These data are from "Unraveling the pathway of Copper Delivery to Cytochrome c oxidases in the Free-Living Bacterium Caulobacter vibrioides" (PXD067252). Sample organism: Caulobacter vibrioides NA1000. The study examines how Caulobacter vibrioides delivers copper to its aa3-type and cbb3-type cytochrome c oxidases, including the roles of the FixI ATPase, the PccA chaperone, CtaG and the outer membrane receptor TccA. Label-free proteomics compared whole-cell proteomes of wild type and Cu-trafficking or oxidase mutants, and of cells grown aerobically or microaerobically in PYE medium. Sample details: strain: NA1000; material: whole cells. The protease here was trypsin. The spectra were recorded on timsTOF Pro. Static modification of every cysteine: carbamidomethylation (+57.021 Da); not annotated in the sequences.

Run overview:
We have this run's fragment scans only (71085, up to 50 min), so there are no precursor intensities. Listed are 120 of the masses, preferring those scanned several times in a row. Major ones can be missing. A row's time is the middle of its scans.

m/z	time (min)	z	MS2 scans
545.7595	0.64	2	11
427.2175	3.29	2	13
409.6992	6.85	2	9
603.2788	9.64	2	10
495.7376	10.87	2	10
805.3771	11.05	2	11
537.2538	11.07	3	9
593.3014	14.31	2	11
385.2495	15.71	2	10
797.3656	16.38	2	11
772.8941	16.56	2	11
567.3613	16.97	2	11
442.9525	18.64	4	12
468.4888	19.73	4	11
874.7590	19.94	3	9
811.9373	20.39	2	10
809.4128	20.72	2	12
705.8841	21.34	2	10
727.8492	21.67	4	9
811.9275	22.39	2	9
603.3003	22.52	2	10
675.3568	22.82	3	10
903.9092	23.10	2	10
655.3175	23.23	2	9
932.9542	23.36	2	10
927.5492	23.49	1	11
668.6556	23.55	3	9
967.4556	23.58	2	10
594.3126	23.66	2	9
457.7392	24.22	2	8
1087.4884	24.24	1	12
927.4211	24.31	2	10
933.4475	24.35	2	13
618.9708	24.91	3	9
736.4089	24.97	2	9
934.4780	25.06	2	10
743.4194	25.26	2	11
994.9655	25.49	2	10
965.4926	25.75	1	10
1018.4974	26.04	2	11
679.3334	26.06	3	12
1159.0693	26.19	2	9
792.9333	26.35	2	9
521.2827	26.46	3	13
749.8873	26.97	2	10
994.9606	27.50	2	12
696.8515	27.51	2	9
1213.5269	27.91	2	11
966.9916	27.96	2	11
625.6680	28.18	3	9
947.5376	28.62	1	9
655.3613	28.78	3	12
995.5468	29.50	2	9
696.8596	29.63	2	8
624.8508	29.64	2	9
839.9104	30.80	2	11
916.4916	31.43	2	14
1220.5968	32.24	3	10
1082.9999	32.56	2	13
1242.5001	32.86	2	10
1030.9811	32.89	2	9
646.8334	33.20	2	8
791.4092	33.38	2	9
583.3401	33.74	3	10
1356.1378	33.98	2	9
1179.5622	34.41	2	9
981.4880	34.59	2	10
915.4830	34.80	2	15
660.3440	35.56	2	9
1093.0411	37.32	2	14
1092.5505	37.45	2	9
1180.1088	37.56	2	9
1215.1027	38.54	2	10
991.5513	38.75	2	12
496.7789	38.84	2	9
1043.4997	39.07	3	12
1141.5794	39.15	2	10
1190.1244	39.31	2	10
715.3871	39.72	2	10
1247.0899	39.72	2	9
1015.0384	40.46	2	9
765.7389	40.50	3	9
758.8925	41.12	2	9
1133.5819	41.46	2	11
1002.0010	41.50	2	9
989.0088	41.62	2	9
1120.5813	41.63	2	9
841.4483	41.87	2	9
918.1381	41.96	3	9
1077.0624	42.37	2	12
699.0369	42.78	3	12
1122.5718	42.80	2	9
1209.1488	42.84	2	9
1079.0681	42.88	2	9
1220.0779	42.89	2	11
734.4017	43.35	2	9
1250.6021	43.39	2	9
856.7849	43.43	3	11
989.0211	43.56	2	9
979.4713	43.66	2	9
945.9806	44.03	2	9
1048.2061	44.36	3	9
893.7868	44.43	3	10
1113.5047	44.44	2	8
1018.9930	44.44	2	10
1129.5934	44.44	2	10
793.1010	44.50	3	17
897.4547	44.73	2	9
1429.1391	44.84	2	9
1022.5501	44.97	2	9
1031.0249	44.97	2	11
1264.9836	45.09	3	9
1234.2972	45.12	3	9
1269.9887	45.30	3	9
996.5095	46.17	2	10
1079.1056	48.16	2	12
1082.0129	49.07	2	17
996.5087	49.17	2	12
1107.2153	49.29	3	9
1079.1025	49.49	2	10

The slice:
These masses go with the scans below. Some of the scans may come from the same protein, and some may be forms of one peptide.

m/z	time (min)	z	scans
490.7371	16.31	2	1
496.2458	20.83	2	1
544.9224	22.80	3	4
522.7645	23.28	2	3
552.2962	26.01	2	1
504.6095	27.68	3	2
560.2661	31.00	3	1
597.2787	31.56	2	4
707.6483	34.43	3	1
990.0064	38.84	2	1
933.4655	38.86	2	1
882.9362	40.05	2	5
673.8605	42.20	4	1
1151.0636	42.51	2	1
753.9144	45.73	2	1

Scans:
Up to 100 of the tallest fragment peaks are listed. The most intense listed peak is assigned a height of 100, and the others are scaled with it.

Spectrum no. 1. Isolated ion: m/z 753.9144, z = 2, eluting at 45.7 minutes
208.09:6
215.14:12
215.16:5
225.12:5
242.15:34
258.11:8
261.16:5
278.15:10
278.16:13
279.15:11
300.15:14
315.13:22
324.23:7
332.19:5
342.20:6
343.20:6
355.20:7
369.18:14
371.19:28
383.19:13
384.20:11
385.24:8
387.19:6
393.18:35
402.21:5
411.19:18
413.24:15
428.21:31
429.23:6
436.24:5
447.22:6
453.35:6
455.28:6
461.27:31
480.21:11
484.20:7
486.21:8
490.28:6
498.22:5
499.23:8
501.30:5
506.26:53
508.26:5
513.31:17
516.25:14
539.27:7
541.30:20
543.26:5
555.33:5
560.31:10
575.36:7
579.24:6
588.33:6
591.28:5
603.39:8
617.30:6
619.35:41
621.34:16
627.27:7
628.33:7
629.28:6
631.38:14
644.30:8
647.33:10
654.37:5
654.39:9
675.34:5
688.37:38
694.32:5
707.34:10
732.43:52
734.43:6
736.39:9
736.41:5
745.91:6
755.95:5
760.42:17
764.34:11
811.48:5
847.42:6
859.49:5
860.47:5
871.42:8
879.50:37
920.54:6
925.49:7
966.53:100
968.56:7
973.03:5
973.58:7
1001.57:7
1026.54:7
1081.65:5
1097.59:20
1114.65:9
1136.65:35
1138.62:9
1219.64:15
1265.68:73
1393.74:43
Assignments:
278.16 → y(2) +MK
393.18 → y(3) +D
506.26 → y(4) +I
619.35 → y(5) +L
732.43 → y(6) +L
879.50 → y(7) +F
966.53 → y(8) +S
1136.65 → y(10) +GI
1265.68 → y(11) +E
1393.74 → y(12) +Q
242.15 → b(2) +IQ
371.19 → b(3) +E
428.21 → b(4) +G
541.30 → b(5) +I
628.33 → b(6) +S
1001.57 → b(9) +FLL
1114.65 → b(10) +I
560.31 → y(10)-NH3^2
688.37 → y(12)-H2O^2
225.12 → b(2)-NH3
411.19 → b(4)-NH3
343.20 → a(3)
513.31 → a(5)
258.11 → int QE
261.16 → int FL
315.13 → int QEG
387.19 → int EGIS
455.28 → int LLID
461.27 → int ISFL
Potential peptides:
1. IQEGISFLLIDMK [99%]
From: Acyl-CoA dehydrogenase (CCNA_01368, A0A0H3C7R5)

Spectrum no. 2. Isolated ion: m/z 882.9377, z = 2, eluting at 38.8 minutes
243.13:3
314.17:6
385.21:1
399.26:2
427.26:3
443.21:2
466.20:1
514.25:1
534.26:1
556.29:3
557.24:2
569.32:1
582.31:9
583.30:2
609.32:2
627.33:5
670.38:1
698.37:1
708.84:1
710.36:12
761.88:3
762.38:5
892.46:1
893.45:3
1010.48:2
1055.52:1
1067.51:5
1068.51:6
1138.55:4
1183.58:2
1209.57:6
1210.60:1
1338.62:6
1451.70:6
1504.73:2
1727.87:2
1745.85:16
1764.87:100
Assignments:
582.31 → y(4)
710.36 → y(6) +GA
1010.48 → y(8) +HY
1067.51 → y(9) +G
534.26 → y(9)^2
1138.55 → y(10) +A
1209.57 → y(11) +A
1338.62 → y(12) +E
1451.70 → y(13) +L
761.88 → y(14)^2 +A
243.13 → b(2) +EL
314.17 → b(3) +A
427.26 → b(4) +L
556.29 → b(5) +E
627.33 → b(6) +A
698.37 → b(7) +A
892.46 → b(9) +GH
1055.52 → b(10) +Y
1183.58 → b(12) +GA
1504.73 → y(14)-H2O
609.32 → b(6)-H2O
670.38 → a(7)
1764.87 → prec
385.21 → int ALEA
762.38 → y(14)^2+i
1068.51 → y(9)+i
Potential peptides:
1. ELALEAAGHYGAPYFR [99%]
From: Acyl-CoA dehydrogenase (CCNA_01368, A0A0H3C7R5)

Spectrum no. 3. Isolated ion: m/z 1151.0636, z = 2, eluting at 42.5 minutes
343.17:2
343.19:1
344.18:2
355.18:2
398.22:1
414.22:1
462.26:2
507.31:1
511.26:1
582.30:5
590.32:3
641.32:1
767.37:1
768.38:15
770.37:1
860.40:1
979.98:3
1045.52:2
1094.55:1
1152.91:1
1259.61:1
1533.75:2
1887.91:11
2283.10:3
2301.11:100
Assignments:
590.32 → y(5)
1533.75 → y(14)
767.37 → y(14)^2
860.40 → y(15)^2 +W
1887.91 → y(17) +PA
979.98 → y(18)^2 +A
343.17 → b(3) +GWV
414.22 → b(4) +A
511.26 → b(5) +P
582.30 → b(6) +A
768.38 → b(7) +W
1094.55 → b(10) +PTQ
2301.11 → prec
355.18 → int PAW
Potential peptides:
1. GWVAPAWPTQYGGPGWTSVQR [90%]
From: Acyl-CoA dehydrogenase (CCNA_01368, A0A0H3C7R5)

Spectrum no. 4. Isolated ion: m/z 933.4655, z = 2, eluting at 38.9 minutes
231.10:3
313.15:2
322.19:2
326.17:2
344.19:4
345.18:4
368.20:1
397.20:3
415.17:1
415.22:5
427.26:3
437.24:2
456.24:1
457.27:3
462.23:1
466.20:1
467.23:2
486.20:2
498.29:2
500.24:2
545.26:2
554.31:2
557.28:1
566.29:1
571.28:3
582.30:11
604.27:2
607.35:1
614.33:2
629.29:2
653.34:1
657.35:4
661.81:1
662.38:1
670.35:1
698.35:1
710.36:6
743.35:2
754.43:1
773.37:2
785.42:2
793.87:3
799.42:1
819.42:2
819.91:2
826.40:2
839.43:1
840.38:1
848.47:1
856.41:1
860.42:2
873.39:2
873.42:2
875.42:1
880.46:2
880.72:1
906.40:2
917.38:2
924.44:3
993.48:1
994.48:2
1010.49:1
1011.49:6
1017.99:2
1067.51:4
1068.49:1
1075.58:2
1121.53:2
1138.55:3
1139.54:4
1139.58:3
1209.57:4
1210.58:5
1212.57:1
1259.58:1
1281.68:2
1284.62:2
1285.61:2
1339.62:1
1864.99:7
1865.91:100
Against scan 2, this peptide measures about 101.06 Da heavier. Recurring here: that scan's y(4), y(6), y(8), y(9), y(10) and y(11). Moved by the same mass: that scan's b(2) to 344.19 (b(3) here), b(3) to 415.22 (b(4) here), b(5) to 657.35 (b(6) here), b(7) to 799.42 (b(8) here), b(12) to 1284.62 (b(13) here).
Assignments:
322.19 → y(2) +FR
582.30 → y(4) +PY
653.34 → y(5) +A
710.36 → y(6) +G
873.42 → y(7) +Y
1010.49 → y(8) +H
1067.51 → y(9) +G
1138.55 → y(10) +A
1209.57 → y(11) +A
231.10 → b(2) +TE
344.19 → b(3) +L
415.22 → b(4) +A
657.35 → b(6) +LE
799.42 → b(8) +AA
1284.62 → b(13)
856.41 → y(7)-NH3
993.48 → y(8)-NH3
1121.53 → y(10)-NH3
326.17 → b(3)-H2O
397.20 → b(4)-H2O
924.44 → prec-H2O^2
1865.91 → prec
1210.58 → y(11)+i
Potential peptides:
1. TELALEAAGHYGAPYFR [99%]
From: Acyl-CoA dehydrogenase (CCNA_01368, A0A0H3C7R5)

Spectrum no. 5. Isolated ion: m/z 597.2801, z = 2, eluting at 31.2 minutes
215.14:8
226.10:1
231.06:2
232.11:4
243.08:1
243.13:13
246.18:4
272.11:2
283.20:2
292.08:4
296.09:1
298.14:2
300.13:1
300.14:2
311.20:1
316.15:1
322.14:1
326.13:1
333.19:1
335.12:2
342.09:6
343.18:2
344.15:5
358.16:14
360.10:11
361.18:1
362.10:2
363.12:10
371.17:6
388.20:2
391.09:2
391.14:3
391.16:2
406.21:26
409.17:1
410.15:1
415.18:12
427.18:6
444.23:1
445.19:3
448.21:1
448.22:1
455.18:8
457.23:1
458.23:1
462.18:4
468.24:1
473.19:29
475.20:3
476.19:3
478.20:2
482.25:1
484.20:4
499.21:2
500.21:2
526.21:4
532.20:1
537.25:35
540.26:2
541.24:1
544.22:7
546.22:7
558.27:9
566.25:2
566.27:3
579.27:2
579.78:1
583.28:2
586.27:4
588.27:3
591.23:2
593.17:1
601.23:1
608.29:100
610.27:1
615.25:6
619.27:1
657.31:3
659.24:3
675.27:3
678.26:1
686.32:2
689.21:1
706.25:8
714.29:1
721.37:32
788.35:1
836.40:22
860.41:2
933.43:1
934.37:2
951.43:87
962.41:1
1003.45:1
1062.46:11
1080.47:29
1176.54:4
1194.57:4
Assignments:
246.18 → y(2) +VK
406.21 → y(3) +C
537.25 → y(4) +M
608.29 → y(5) +A
721.37 → y(6) +I
836.40 → y(7) +D
951.43 → y(8) +D
1080.47 → y(9) +E
243.13 → b(2) +LE
358.16 → b(3) +D
473.19 → b(4) +D
586.27 → b(5) +I
657.31 → b(6) +A
788.35 → b(7) +M
388.20 → y(3)-H2O
1062.46 → y(9)-H2O
455.18 → b(4)-H2O
215.14 → a(2)
445.19 → a(4)
558.27 → a(5)
588.27 → prec-H2O^2
231.06 → int DD
292.08 → int MC
342.09 → int EDD-H2O
344.15 → int DDI
360.10 → int EDD
363.12 → int AMC
391.14 → int MCV
415.18 → int DDIA
462.18 → int AMCV
Potential peptides:
1. LEDDIAMCVK [99%]
From: Nitropropane dioxygenase/trans-enoyl-CoA reductase family protein (CCNA_02457, A0A0H3CC55)

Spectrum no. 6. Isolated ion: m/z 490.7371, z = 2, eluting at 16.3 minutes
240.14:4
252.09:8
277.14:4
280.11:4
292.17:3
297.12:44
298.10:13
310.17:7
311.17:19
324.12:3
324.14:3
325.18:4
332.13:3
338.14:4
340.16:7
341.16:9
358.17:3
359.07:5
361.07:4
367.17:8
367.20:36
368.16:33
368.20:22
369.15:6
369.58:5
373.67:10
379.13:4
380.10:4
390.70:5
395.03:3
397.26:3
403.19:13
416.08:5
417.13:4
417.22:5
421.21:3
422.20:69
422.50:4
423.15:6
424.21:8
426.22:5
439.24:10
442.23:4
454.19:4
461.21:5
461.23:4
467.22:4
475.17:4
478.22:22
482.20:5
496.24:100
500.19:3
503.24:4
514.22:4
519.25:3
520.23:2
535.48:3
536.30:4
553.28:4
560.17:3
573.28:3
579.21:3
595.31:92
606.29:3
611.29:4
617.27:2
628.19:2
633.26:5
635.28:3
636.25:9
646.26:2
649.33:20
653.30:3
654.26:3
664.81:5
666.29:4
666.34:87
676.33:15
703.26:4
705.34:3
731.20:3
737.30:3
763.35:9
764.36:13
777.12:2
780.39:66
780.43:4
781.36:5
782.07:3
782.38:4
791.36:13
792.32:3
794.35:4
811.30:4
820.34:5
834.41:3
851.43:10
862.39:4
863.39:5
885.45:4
Assignments:
310.17 → y(2) +YK
367.20 → y(3) +G
496.24 → y(4) +E
595.31 → y(5) +V
666.34 → y(6) +A
780.39 → y(7) +N
390.70 → y(7)^2
851.43 → y(8) +A
426.22 → y(8)^2
478.22 → y(4)-H2O
763.35 → y(7)-NH3
834.41 → y(8)-NH3
297.12 → b(3)-H2O
298.10 → b(3)-NH3
368.16 → b(4)-H2O
467.22 → b(5)-H2O
654.26 → b(7)-NH3
Potential peptides:
1. EANAVEGYK [99%]
From: Nitropropane dioxygenase/trans-enoyl-CoA reductase family protein (CCNA_02457, A0A0H3CC55)

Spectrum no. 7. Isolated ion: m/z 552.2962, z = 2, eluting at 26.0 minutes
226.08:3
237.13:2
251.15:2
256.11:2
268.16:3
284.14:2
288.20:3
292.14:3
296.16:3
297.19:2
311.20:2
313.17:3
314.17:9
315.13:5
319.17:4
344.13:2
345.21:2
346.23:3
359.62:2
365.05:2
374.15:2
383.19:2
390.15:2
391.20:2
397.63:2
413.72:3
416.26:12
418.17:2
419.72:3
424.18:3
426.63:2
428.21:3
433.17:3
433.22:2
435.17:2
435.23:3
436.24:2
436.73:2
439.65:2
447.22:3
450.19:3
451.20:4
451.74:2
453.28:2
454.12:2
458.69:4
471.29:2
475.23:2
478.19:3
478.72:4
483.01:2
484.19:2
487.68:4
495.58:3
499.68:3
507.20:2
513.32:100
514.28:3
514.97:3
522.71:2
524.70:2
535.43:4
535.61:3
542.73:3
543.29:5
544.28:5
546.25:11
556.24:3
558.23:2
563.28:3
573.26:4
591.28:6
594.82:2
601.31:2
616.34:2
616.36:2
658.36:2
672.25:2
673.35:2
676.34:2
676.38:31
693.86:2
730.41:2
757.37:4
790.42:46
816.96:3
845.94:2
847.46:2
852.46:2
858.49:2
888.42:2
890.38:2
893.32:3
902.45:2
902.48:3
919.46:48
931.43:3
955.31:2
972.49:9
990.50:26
Assignments:
288.20 → y(2) +LR
416.26 → y(4) +AG
513.32 → y(5) +P
676.38 → y(6) +Y
790.42 → y(7) +N
919.46 → y(8) +E
990.50 → y(9) +A
314.17 → b(3) +IAE
428.21 → b(4) +N
591.28 → b(5) +Y
972.49 → y(9)-H2O
296.16 → b(3)-H2O
563.28 → a(5)
543.29 → prec-H2O^2
315.13 → int AEN
478.19 → int AENY
Potential peptides:
1. IAENYPAGLR [99%]
From: Acyl-CoA dehydrogenase (CCNA_01368, A0A0H3C7R5)

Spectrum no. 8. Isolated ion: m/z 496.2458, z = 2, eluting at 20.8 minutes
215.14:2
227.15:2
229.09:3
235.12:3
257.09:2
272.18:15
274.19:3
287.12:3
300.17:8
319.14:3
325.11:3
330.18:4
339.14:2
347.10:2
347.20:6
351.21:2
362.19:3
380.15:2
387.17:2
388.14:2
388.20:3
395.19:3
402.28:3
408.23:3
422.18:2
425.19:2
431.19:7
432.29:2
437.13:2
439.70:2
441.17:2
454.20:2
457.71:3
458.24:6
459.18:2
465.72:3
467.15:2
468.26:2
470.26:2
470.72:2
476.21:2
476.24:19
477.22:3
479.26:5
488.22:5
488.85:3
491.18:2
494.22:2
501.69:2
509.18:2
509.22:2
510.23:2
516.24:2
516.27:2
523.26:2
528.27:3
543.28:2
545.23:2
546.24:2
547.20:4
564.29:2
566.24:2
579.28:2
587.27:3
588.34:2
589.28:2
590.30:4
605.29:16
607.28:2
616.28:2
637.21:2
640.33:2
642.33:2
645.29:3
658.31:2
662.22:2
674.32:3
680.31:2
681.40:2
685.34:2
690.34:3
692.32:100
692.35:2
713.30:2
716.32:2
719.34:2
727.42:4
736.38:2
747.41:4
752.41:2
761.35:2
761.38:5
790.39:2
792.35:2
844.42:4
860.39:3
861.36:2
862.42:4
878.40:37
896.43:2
Assignments:
347.20 → y(3) +TAR
476.24 → y(4) +E
605.29 → y(5) +E
692.32 → y(6) +S
878.40 → y(7) +W
439.70 → y(7)^2
300.17 → b(2) +IW
516.24 → b(4) +SE
645.29 → b(5) +E
330.18 → y(3)-NH3
458.24 → y(4)-H2O
587.27 → y(5)-H2O
860.39 → y(7)-H2O
431.19 → y(7)-NH3^2
272.18 → a(2)
Potential peptides:
1. IWSEETAR [99%]
From: Acyl-CoA dehydrogenase (CCNA_01368, A0A0H3C7R5)

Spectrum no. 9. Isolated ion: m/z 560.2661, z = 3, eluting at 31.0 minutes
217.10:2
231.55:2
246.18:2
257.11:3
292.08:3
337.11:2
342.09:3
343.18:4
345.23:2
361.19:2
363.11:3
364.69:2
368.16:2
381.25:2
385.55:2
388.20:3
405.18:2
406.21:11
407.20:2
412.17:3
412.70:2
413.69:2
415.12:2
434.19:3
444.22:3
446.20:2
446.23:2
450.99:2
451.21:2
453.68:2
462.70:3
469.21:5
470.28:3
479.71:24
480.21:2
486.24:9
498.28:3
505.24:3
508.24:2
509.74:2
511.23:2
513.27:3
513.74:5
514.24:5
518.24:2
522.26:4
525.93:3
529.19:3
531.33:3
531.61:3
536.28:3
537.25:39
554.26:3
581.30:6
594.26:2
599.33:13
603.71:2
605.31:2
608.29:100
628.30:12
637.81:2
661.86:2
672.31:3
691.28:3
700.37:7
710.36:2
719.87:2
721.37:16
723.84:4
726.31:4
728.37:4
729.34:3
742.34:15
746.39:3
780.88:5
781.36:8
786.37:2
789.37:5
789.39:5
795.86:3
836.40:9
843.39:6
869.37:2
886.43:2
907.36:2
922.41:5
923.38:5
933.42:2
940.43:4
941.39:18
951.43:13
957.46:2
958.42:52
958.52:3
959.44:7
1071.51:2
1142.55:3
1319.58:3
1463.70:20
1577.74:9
Compared with scan 5, this peptide measures about 485.23 Da heavier. Recurring here: that scan's y(2), y(3), y(4), y(5), y(6), y(7) and y(8). Shifted by that mass: scan 5's b(2) to 728.37 (b(6) here), b(3) to 843.39 (b(7) here), b(4) to 958.42 (b(8) here), b(5) to 1071.51 (b(9) here), b(6) to 1142.55 (b(10) here).
Assignments:
246.18 → y(2) +VK
406.21 → y(3) +C
537.25 → y(4) +M
608.29 → y(5) +A
721.37 → y(6) +I
361.19 → y(6)^2
836.40 → y(7) +D
951.43 → y(8) +D
1463.70 → y(12)
1577.74 → y(13) +N
789.37 → y(13)^2
486.24 → b(4)
599.33 → b(5) +L
728.37 → b(6) +E
364.69 → b(6)^2
843.39 → b(7) +D
958.42 → b(8) +D
479.71 → b(8)^2
1071.51 → b(9) +I
1142.55 → b(10) +A
388.20 → y(3)-H2O
933.42 → y(8)-H2O
723.84 → y(12)-NH3^2
469.21 → b(4)-NH3
710.36 → b(6)-H2O
413.69 → b(7)-NH3^2
941.39 → b(8)-NH3
700.37 → a(6)
554.26 → prec-H2O^3
363.11 → int AMC
498.28 → int NNRL
513.27 → int NRLE
Potential peptides:
1. TNNRLEDDIAMCVK [99%]
From: Nitropropane dioxygenase/trans-enoyl-CoA reductase family protein (CCNA_02457, A0A0H3CC55)

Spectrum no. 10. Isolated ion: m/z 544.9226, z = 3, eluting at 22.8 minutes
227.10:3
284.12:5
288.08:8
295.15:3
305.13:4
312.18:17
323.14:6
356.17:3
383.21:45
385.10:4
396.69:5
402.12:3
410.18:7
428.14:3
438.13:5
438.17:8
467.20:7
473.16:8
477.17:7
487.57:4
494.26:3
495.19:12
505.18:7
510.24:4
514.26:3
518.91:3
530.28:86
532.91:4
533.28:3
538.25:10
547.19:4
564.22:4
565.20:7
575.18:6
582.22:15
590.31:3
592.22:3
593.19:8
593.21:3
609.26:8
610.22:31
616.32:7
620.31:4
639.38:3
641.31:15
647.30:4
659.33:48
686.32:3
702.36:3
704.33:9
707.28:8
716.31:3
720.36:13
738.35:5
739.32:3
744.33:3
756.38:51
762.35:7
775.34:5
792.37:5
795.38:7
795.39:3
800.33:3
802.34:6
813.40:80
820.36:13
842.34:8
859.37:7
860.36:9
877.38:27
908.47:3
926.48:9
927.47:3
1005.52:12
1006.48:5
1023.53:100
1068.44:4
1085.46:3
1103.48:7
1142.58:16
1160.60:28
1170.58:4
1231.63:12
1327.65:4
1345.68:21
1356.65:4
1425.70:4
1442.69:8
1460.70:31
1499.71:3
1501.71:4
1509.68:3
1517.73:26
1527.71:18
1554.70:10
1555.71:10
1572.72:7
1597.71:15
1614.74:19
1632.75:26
Assignments:
312.18 → y(2) +HR
383.21 → y(3) +A
530.28 → y(4) +F
659.33 → y(5) +E
756.38 → y(6) +P
813.40 → y(7) +G
926.48 → y(8) +I
1023.53 → y(9) +P
1160.60 → y(10) +H
1231.63 → y(11) +A
616.32 → y(11)^2
1345.68 → y(12) +N
1460.70 → y(13) +D
487.57 → y(13)^3
1517.73 → y(14) +G
288.08 → b(3) +DGD
402.12 → b(4) +N
473.16 → b(5) +A
610.22 → b(6) +H
707.28 → b(7) +P
820.36 → b(8) +I
877.38 → b(9) +G
1103.48 → b(11) +PE
295.15 → y(2)-NH3
641.31 → y(5)-H2O
795.39 → y(7)-H2O
908.47 → y(8)-H2O
1005.52 → y(9)-H2O
1142.58 → y(10)-H2O
1442.69 → y(13)-H2O
1499.71 → y(14)-H2O
385.10 → b(4)-NH3
593.19 → b(6)-NH3
859.37 → b(9)-H2O
860.36 → b(9)-NH3
1085.46 → b(11)-H2O
582.22 → a(6)
792.37 → a(8)
1632.75 → prec
227.10 → int PE
284.12 → int GPE
323.14 → int NAH
438.17 → int DNAH
494.26 → int PIGPE
Potential peptides:
1. DGDNAHPIGPEFAHR [99%]
From: Acyl-CoA dehydrogenase (CCNA_01368, A0A0H3C7R5)

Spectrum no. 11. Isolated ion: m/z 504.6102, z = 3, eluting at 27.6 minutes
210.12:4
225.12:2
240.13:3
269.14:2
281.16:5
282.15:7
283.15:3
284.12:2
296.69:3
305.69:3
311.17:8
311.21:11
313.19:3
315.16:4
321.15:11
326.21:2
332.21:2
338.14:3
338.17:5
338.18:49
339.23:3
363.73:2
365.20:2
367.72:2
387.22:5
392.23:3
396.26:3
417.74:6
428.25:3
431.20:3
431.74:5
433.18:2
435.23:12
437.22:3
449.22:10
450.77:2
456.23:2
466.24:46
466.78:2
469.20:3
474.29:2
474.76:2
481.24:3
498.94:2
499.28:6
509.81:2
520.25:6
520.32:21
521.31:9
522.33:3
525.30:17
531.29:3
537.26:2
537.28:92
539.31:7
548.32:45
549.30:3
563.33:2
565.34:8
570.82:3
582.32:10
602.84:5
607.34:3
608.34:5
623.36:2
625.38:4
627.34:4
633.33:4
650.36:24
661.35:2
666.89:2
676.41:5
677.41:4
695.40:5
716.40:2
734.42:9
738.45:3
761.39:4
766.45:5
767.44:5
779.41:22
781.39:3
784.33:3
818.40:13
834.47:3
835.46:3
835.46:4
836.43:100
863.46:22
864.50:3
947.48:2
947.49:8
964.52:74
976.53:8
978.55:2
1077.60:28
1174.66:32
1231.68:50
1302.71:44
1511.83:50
Assignments:
565.34 → y(5)
835.46 → y(8) +NVG
964.52 → y(9) +E
1077.60 → y(10) +I
539.31 → y(10)^2
435.23 → b(4)
548.32 → b(5) +I
947.48 → b(9)
520.32 → a(5)
498.94 → prec-NH3^3
1511.83 → prec
Potential peptides:
1. AYLSIENVGVTFAK [70%]
From: Nitrate transport ATP-binding protein nrtD (nrtD, A0A0H3C7G7), if the peptide is right

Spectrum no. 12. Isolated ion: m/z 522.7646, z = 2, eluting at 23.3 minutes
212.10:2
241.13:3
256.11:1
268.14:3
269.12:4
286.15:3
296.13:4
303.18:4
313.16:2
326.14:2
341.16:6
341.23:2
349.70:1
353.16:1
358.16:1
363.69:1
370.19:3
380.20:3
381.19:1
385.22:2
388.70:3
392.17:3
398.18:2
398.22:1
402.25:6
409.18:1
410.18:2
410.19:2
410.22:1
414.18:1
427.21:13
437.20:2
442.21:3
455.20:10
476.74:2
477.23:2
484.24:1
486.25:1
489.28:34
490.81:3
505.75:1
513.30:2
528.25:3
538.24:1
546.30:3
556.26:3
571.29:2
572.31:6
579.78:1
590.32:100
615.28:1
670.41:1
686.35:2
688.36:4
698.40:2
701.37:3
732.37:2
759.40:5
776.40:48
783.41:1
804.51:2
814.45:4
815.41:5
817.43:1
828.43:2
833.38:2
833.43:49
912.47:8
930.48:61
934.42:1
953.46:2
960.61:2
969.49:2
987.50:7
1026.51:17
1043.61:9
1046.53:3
Assignments:
303.18 → y(2) +QR
402.25 → y(3) +V
489.28 → y(4) +S
590.32 → y(5) +T
776.40 → y(6) +W
388.70 → y(6)^2
833.43 → y(7) +G
930.48 → y(8) +P
987.50 → y(9) +G
212.10 → b(3) +GGP
269.12 → b(4) +G
455.20 → b(5) +W
556.26 → b(6) +T
286.15 → y(2)-NH3
385.22 → y(3)-NH3
380.20 → y(6)-NH3^2
815.41 → y(7)-H2O
912.47 → y(8)-H2O
969.49 → y(9)-H2O
437.20 → b(5)-H2O
538.24 → b(6)-H2O
241.13 → a(4)
427.21 → a(5)
528.25 → a(6)
341.16 → int PGW
398.18 → int GPGW
442.21 → int PGWT
Potential peptides:
1. GGPGWTSVQR [99%]
From: Acyl-CoA dehydrogenase (CCNA_01368, A0A0H3C7R5)

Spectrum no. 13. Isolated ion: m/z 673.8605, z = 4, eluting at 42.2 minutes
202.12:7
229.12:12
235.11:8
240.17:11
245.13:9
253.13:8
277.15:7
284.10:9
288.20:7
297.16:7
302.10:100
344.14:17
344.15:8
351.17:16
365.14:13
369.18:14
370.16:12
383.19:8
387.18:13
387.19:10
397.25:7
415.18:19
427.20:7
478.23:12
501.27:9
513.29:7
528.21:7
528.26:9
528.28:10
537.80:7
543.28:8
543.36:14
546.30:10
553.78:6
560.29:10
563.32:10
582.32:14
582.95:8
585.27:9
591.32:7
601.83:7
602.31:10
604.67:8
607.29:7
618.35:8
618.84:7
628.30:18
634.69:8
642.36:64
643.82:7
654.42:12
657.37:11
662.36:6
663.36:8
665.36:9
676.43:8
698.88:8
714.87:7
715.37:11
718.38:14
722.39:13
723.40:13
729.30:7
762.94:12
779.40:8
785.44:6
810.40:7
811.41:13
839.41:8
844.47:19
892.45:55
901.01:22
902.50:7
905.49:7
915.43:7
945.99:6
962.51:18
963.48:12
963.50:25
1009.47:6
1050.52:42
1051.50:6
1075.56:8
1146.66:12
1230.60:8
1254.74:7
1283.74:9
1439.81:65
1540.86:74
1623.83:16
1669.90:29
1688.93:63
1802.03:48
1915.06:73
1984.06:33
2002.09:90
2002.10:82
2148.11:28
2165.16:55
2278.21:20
Assignments:
543.36 → y(5)
1146.66 → y(10)
1283.74 → y(11) +H
642.36 → y(11)^2
1439.81 → y(13) +GV
1540.86 → y(14) +T
844.47 → y(15)^2 +F
563.32 → y(15)^3
901.01 → y(16)^2 +L
1915.06 → y(17) +N
2002.09 → y(18) +S
2165.16 → y(19) +Y
722.39 → y(19)^3
2278.21 → y(20) +L
302.10 → b(3) +ADD
415.18 → b(4) +I
528.28 → b(5) +L
1669.90 → y(15)-H2O
1984.06 → y(18)-H2O
2148.11 → y(19)-NH3
277.15 → int LY
344.15 → int DDI
365.14 → int YSN
397.25 → int PSVI
478.23 → int LYSN
Potential peptides:
1. ADDILYSNLFTGVHGNYLRPSVIK [99%]
From: Nitropropane dioxygenase/trans-enoyl-CoA reductase family protein (CCNA_02457, A0A0H3CC55)

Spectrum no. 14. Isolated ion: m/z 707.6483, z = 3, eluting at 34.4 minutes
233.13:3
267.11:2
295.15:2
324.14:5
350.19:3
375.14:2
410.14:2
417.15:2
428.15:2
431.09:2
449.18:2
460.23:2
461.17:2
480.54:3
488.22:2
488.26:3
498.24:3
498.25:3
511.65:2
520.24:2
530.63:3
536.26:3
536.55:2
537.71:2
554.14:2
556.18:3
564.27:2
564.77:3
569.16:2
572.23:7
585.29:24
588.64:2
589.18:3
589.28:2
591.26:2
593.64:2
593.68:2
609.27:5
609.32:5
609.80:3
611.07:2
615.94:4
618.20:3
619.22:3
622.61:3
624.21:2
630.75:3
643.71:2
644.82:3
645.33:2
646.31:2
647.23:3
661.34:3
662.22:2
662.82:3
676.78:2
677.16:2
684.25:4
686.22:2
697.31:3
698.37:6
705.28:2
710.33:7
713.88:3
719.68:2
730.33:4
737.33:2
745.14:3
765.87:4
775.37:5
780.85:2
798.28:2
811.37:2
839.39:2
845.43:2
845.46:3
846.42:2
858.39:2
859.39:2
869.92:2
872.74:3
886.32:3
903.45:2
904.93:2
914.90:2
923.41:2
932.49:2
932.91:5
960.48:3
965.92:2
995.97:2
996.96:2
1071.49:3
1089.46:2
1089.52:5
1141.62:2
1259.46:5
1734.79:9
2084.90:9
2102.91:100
Assignments:
498.25 → y(3) +WHR
585.29 → y(4) +S
698.37 → y(5) +L
845.46 → y(6) +F
960.48 → y(7) +D
1089.52 → y(8) +E
609.32 → y(9)^2 +K
644.82 → y(10)^2 +A
710.33 → y(11)^2 +M
839.39 → y(13)^2 +EE
1734.79 → y(14) +G
996.96 → y(16)^2 +EE
295.15 → y(2)-NH3
1071.49 → y(8)-H2O
536.26 → y(8)-H2O^2
765.87 → y(12)-H2O^2
859.39 → y(14)-NH3^2
923.41 → y(15)-H2O^2
556.18 → b(5)-NH3
684.25 → b(6)-H2O
886.32 → b(8)-H2O
572.23 → b(10)-H2O^2
1259.46 → b(11)-NH3
460.23 → int EMAK
461.17 → int EEMA
520.24 → int KEDF
Potential peptides:
1. QEEGEEMAKEDFLSWHR [99%]
From: Acyl-CoA dehydrogenase (CCNA_01368, A0A0H3C7R5)

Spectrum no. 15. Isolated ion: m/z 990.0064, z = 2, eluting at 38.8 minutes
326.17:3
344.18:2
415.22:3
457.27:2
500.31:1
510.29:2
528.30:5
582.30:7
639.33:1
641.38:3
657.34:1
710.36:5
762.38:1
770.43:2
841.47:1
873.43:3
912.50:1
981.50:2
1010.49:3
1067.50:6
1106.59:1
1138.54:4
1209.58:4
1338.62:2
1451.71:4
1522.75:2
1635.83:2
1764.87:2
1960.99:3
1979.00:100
Against scan 4, the neutral mass is about 113.08 Da heavier. The peaks in common include that scan's y(4), y(6), y(7), y(8), y(9), y(10) and y(11). Moved by the same mass: that scan's b(2) to 344.18 (b(3) here), b(3) to 457.27 (b(4) here), b(4) to 528.30 (b(5) here), b(6) to 770.43 (b(7) here), b(8) to 912.50 (b(9) here).
Assignments:
582.30 → y(4)
710.36 → y(6) +GA
873.43 → y(7) +Y
1010.49 → y(8) +H
1067.50 → y(9) +G
1138.54 → y(10) +A
1209.58 → y(11) +A
1338.62 → y(12) +E
1451.71 → y(13) +L
1522.75 → y(14) +A
1635.83 → y(15) +L
1764.87 → y(16) +E
344.18 → b(3) +LTE
457.27 → b(4) +L
528.30 → b(5) +A
641.38 → b(6) +L
770.43 → b(7) +E
841.47 → b(8) +A
912.50 → b(9) +A
1106.59 → b(11) +GH
326.17 → b(3)-H2O
510.29 → b(5)-H2O
500.31 → a(5)
981.50 → prec-NH3^2
1979.00 → prec
415.22 → int TELA
Potential peptides:
1. LTELALEAAGHYGAPYFR [99%]
From: Acyl-CoA dehydrogenase (CCNA_01368, A0A0H3C7R5)

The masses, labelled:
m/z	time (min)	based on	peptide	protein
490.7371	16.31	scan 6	EANAVEGYK	Nitropropane dioxygenase/trans-enoyl-CoA reductase family protein (A0A0H3CC55)
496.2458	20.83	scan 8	IWSEETAR	Acyl-CoA dehydrogenase (A0A0H3C7R5)
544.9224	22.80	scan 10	DGDNAHPIGPEFAHR	Acyl-CoA dehydrogenase (A0A0H3C7R5)
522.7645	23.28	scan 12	GGPGWTSVQR	Acyl-CoA dehydrogenase (A0A0H3C7R5)
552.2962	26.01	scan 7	IAENYPAGLR	Acyl-CoA dehydrogenase (A0A0H3C7R5)
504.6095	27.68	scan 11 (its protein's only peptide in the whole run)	AYLSIENVGVTFAK (uncertain)	nrtD, if the peptide is right (rests on one peptide)
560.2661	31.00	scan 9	TNNRLEDDIAMCVK	Nitropropane dioxygenase/trans-enoyl-CoA reductase family protein (A0A0H3CC55)
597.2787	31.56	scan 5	LEDDIAMCVK	Nitropropane dioxygenase/trans-enoyl-CoA reductase family protein (A0A0H3CC55)
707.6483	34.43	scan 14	QEEGEEMAKEDFLSWHR	Acyl-CoA dehydrogenase (A0A0H3C7R5)
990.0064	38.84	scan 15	LTELALEAAGHYGAPYFR	Acyl-CoA dehydrogenase (A0A0H3C7R5)
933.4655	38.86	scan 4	TELALEAAGHYGAPYFR	Acyl-CoA dehydrogenase (A0A0H3C7R5)
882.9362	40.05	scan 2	ELALEAAGHYGAPYFR	Acyl-CoA dehydrogenase (A0A0H3C7R5)
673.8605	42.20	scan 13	ADDILYSNLFTGVHGNYLRPSVIK	Nitropropane dioxygenase/trans-enoyl-CoA reductase family protein (A0A0H3CC55)
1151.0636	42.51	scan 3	GWVAPAWPTQYGGPGWTSVQR	Acyl-CoA dehydrogenase (A0A0H3C7R5)
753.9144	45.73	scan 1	IQEGISFLLIDMK	Acyl-CoA dehydrogenase (A0A0H3C7R5)

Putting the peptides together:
- Scans 1, 2, 3, 4, 7, 8, 10, 12, 14 and 15: 10 peptides of Acyl-CoA dehydrogenase (CCNA_01368, A0A0H3C7R5). These scans cover residues 20-29, 32-48, 54-74, 76-83, 186-198, 336-353 and 358-372 of its 404 residues.
- Scans 5, 6, 9 and 13: 4 peptides of Nitropropane dioxygenase/trans-enoyl-CoA reductase family protein (CCNA_02457, A0A0H3CC55). These scans cover residues 87-100, 213-221 and 229-252 of its 335 residues.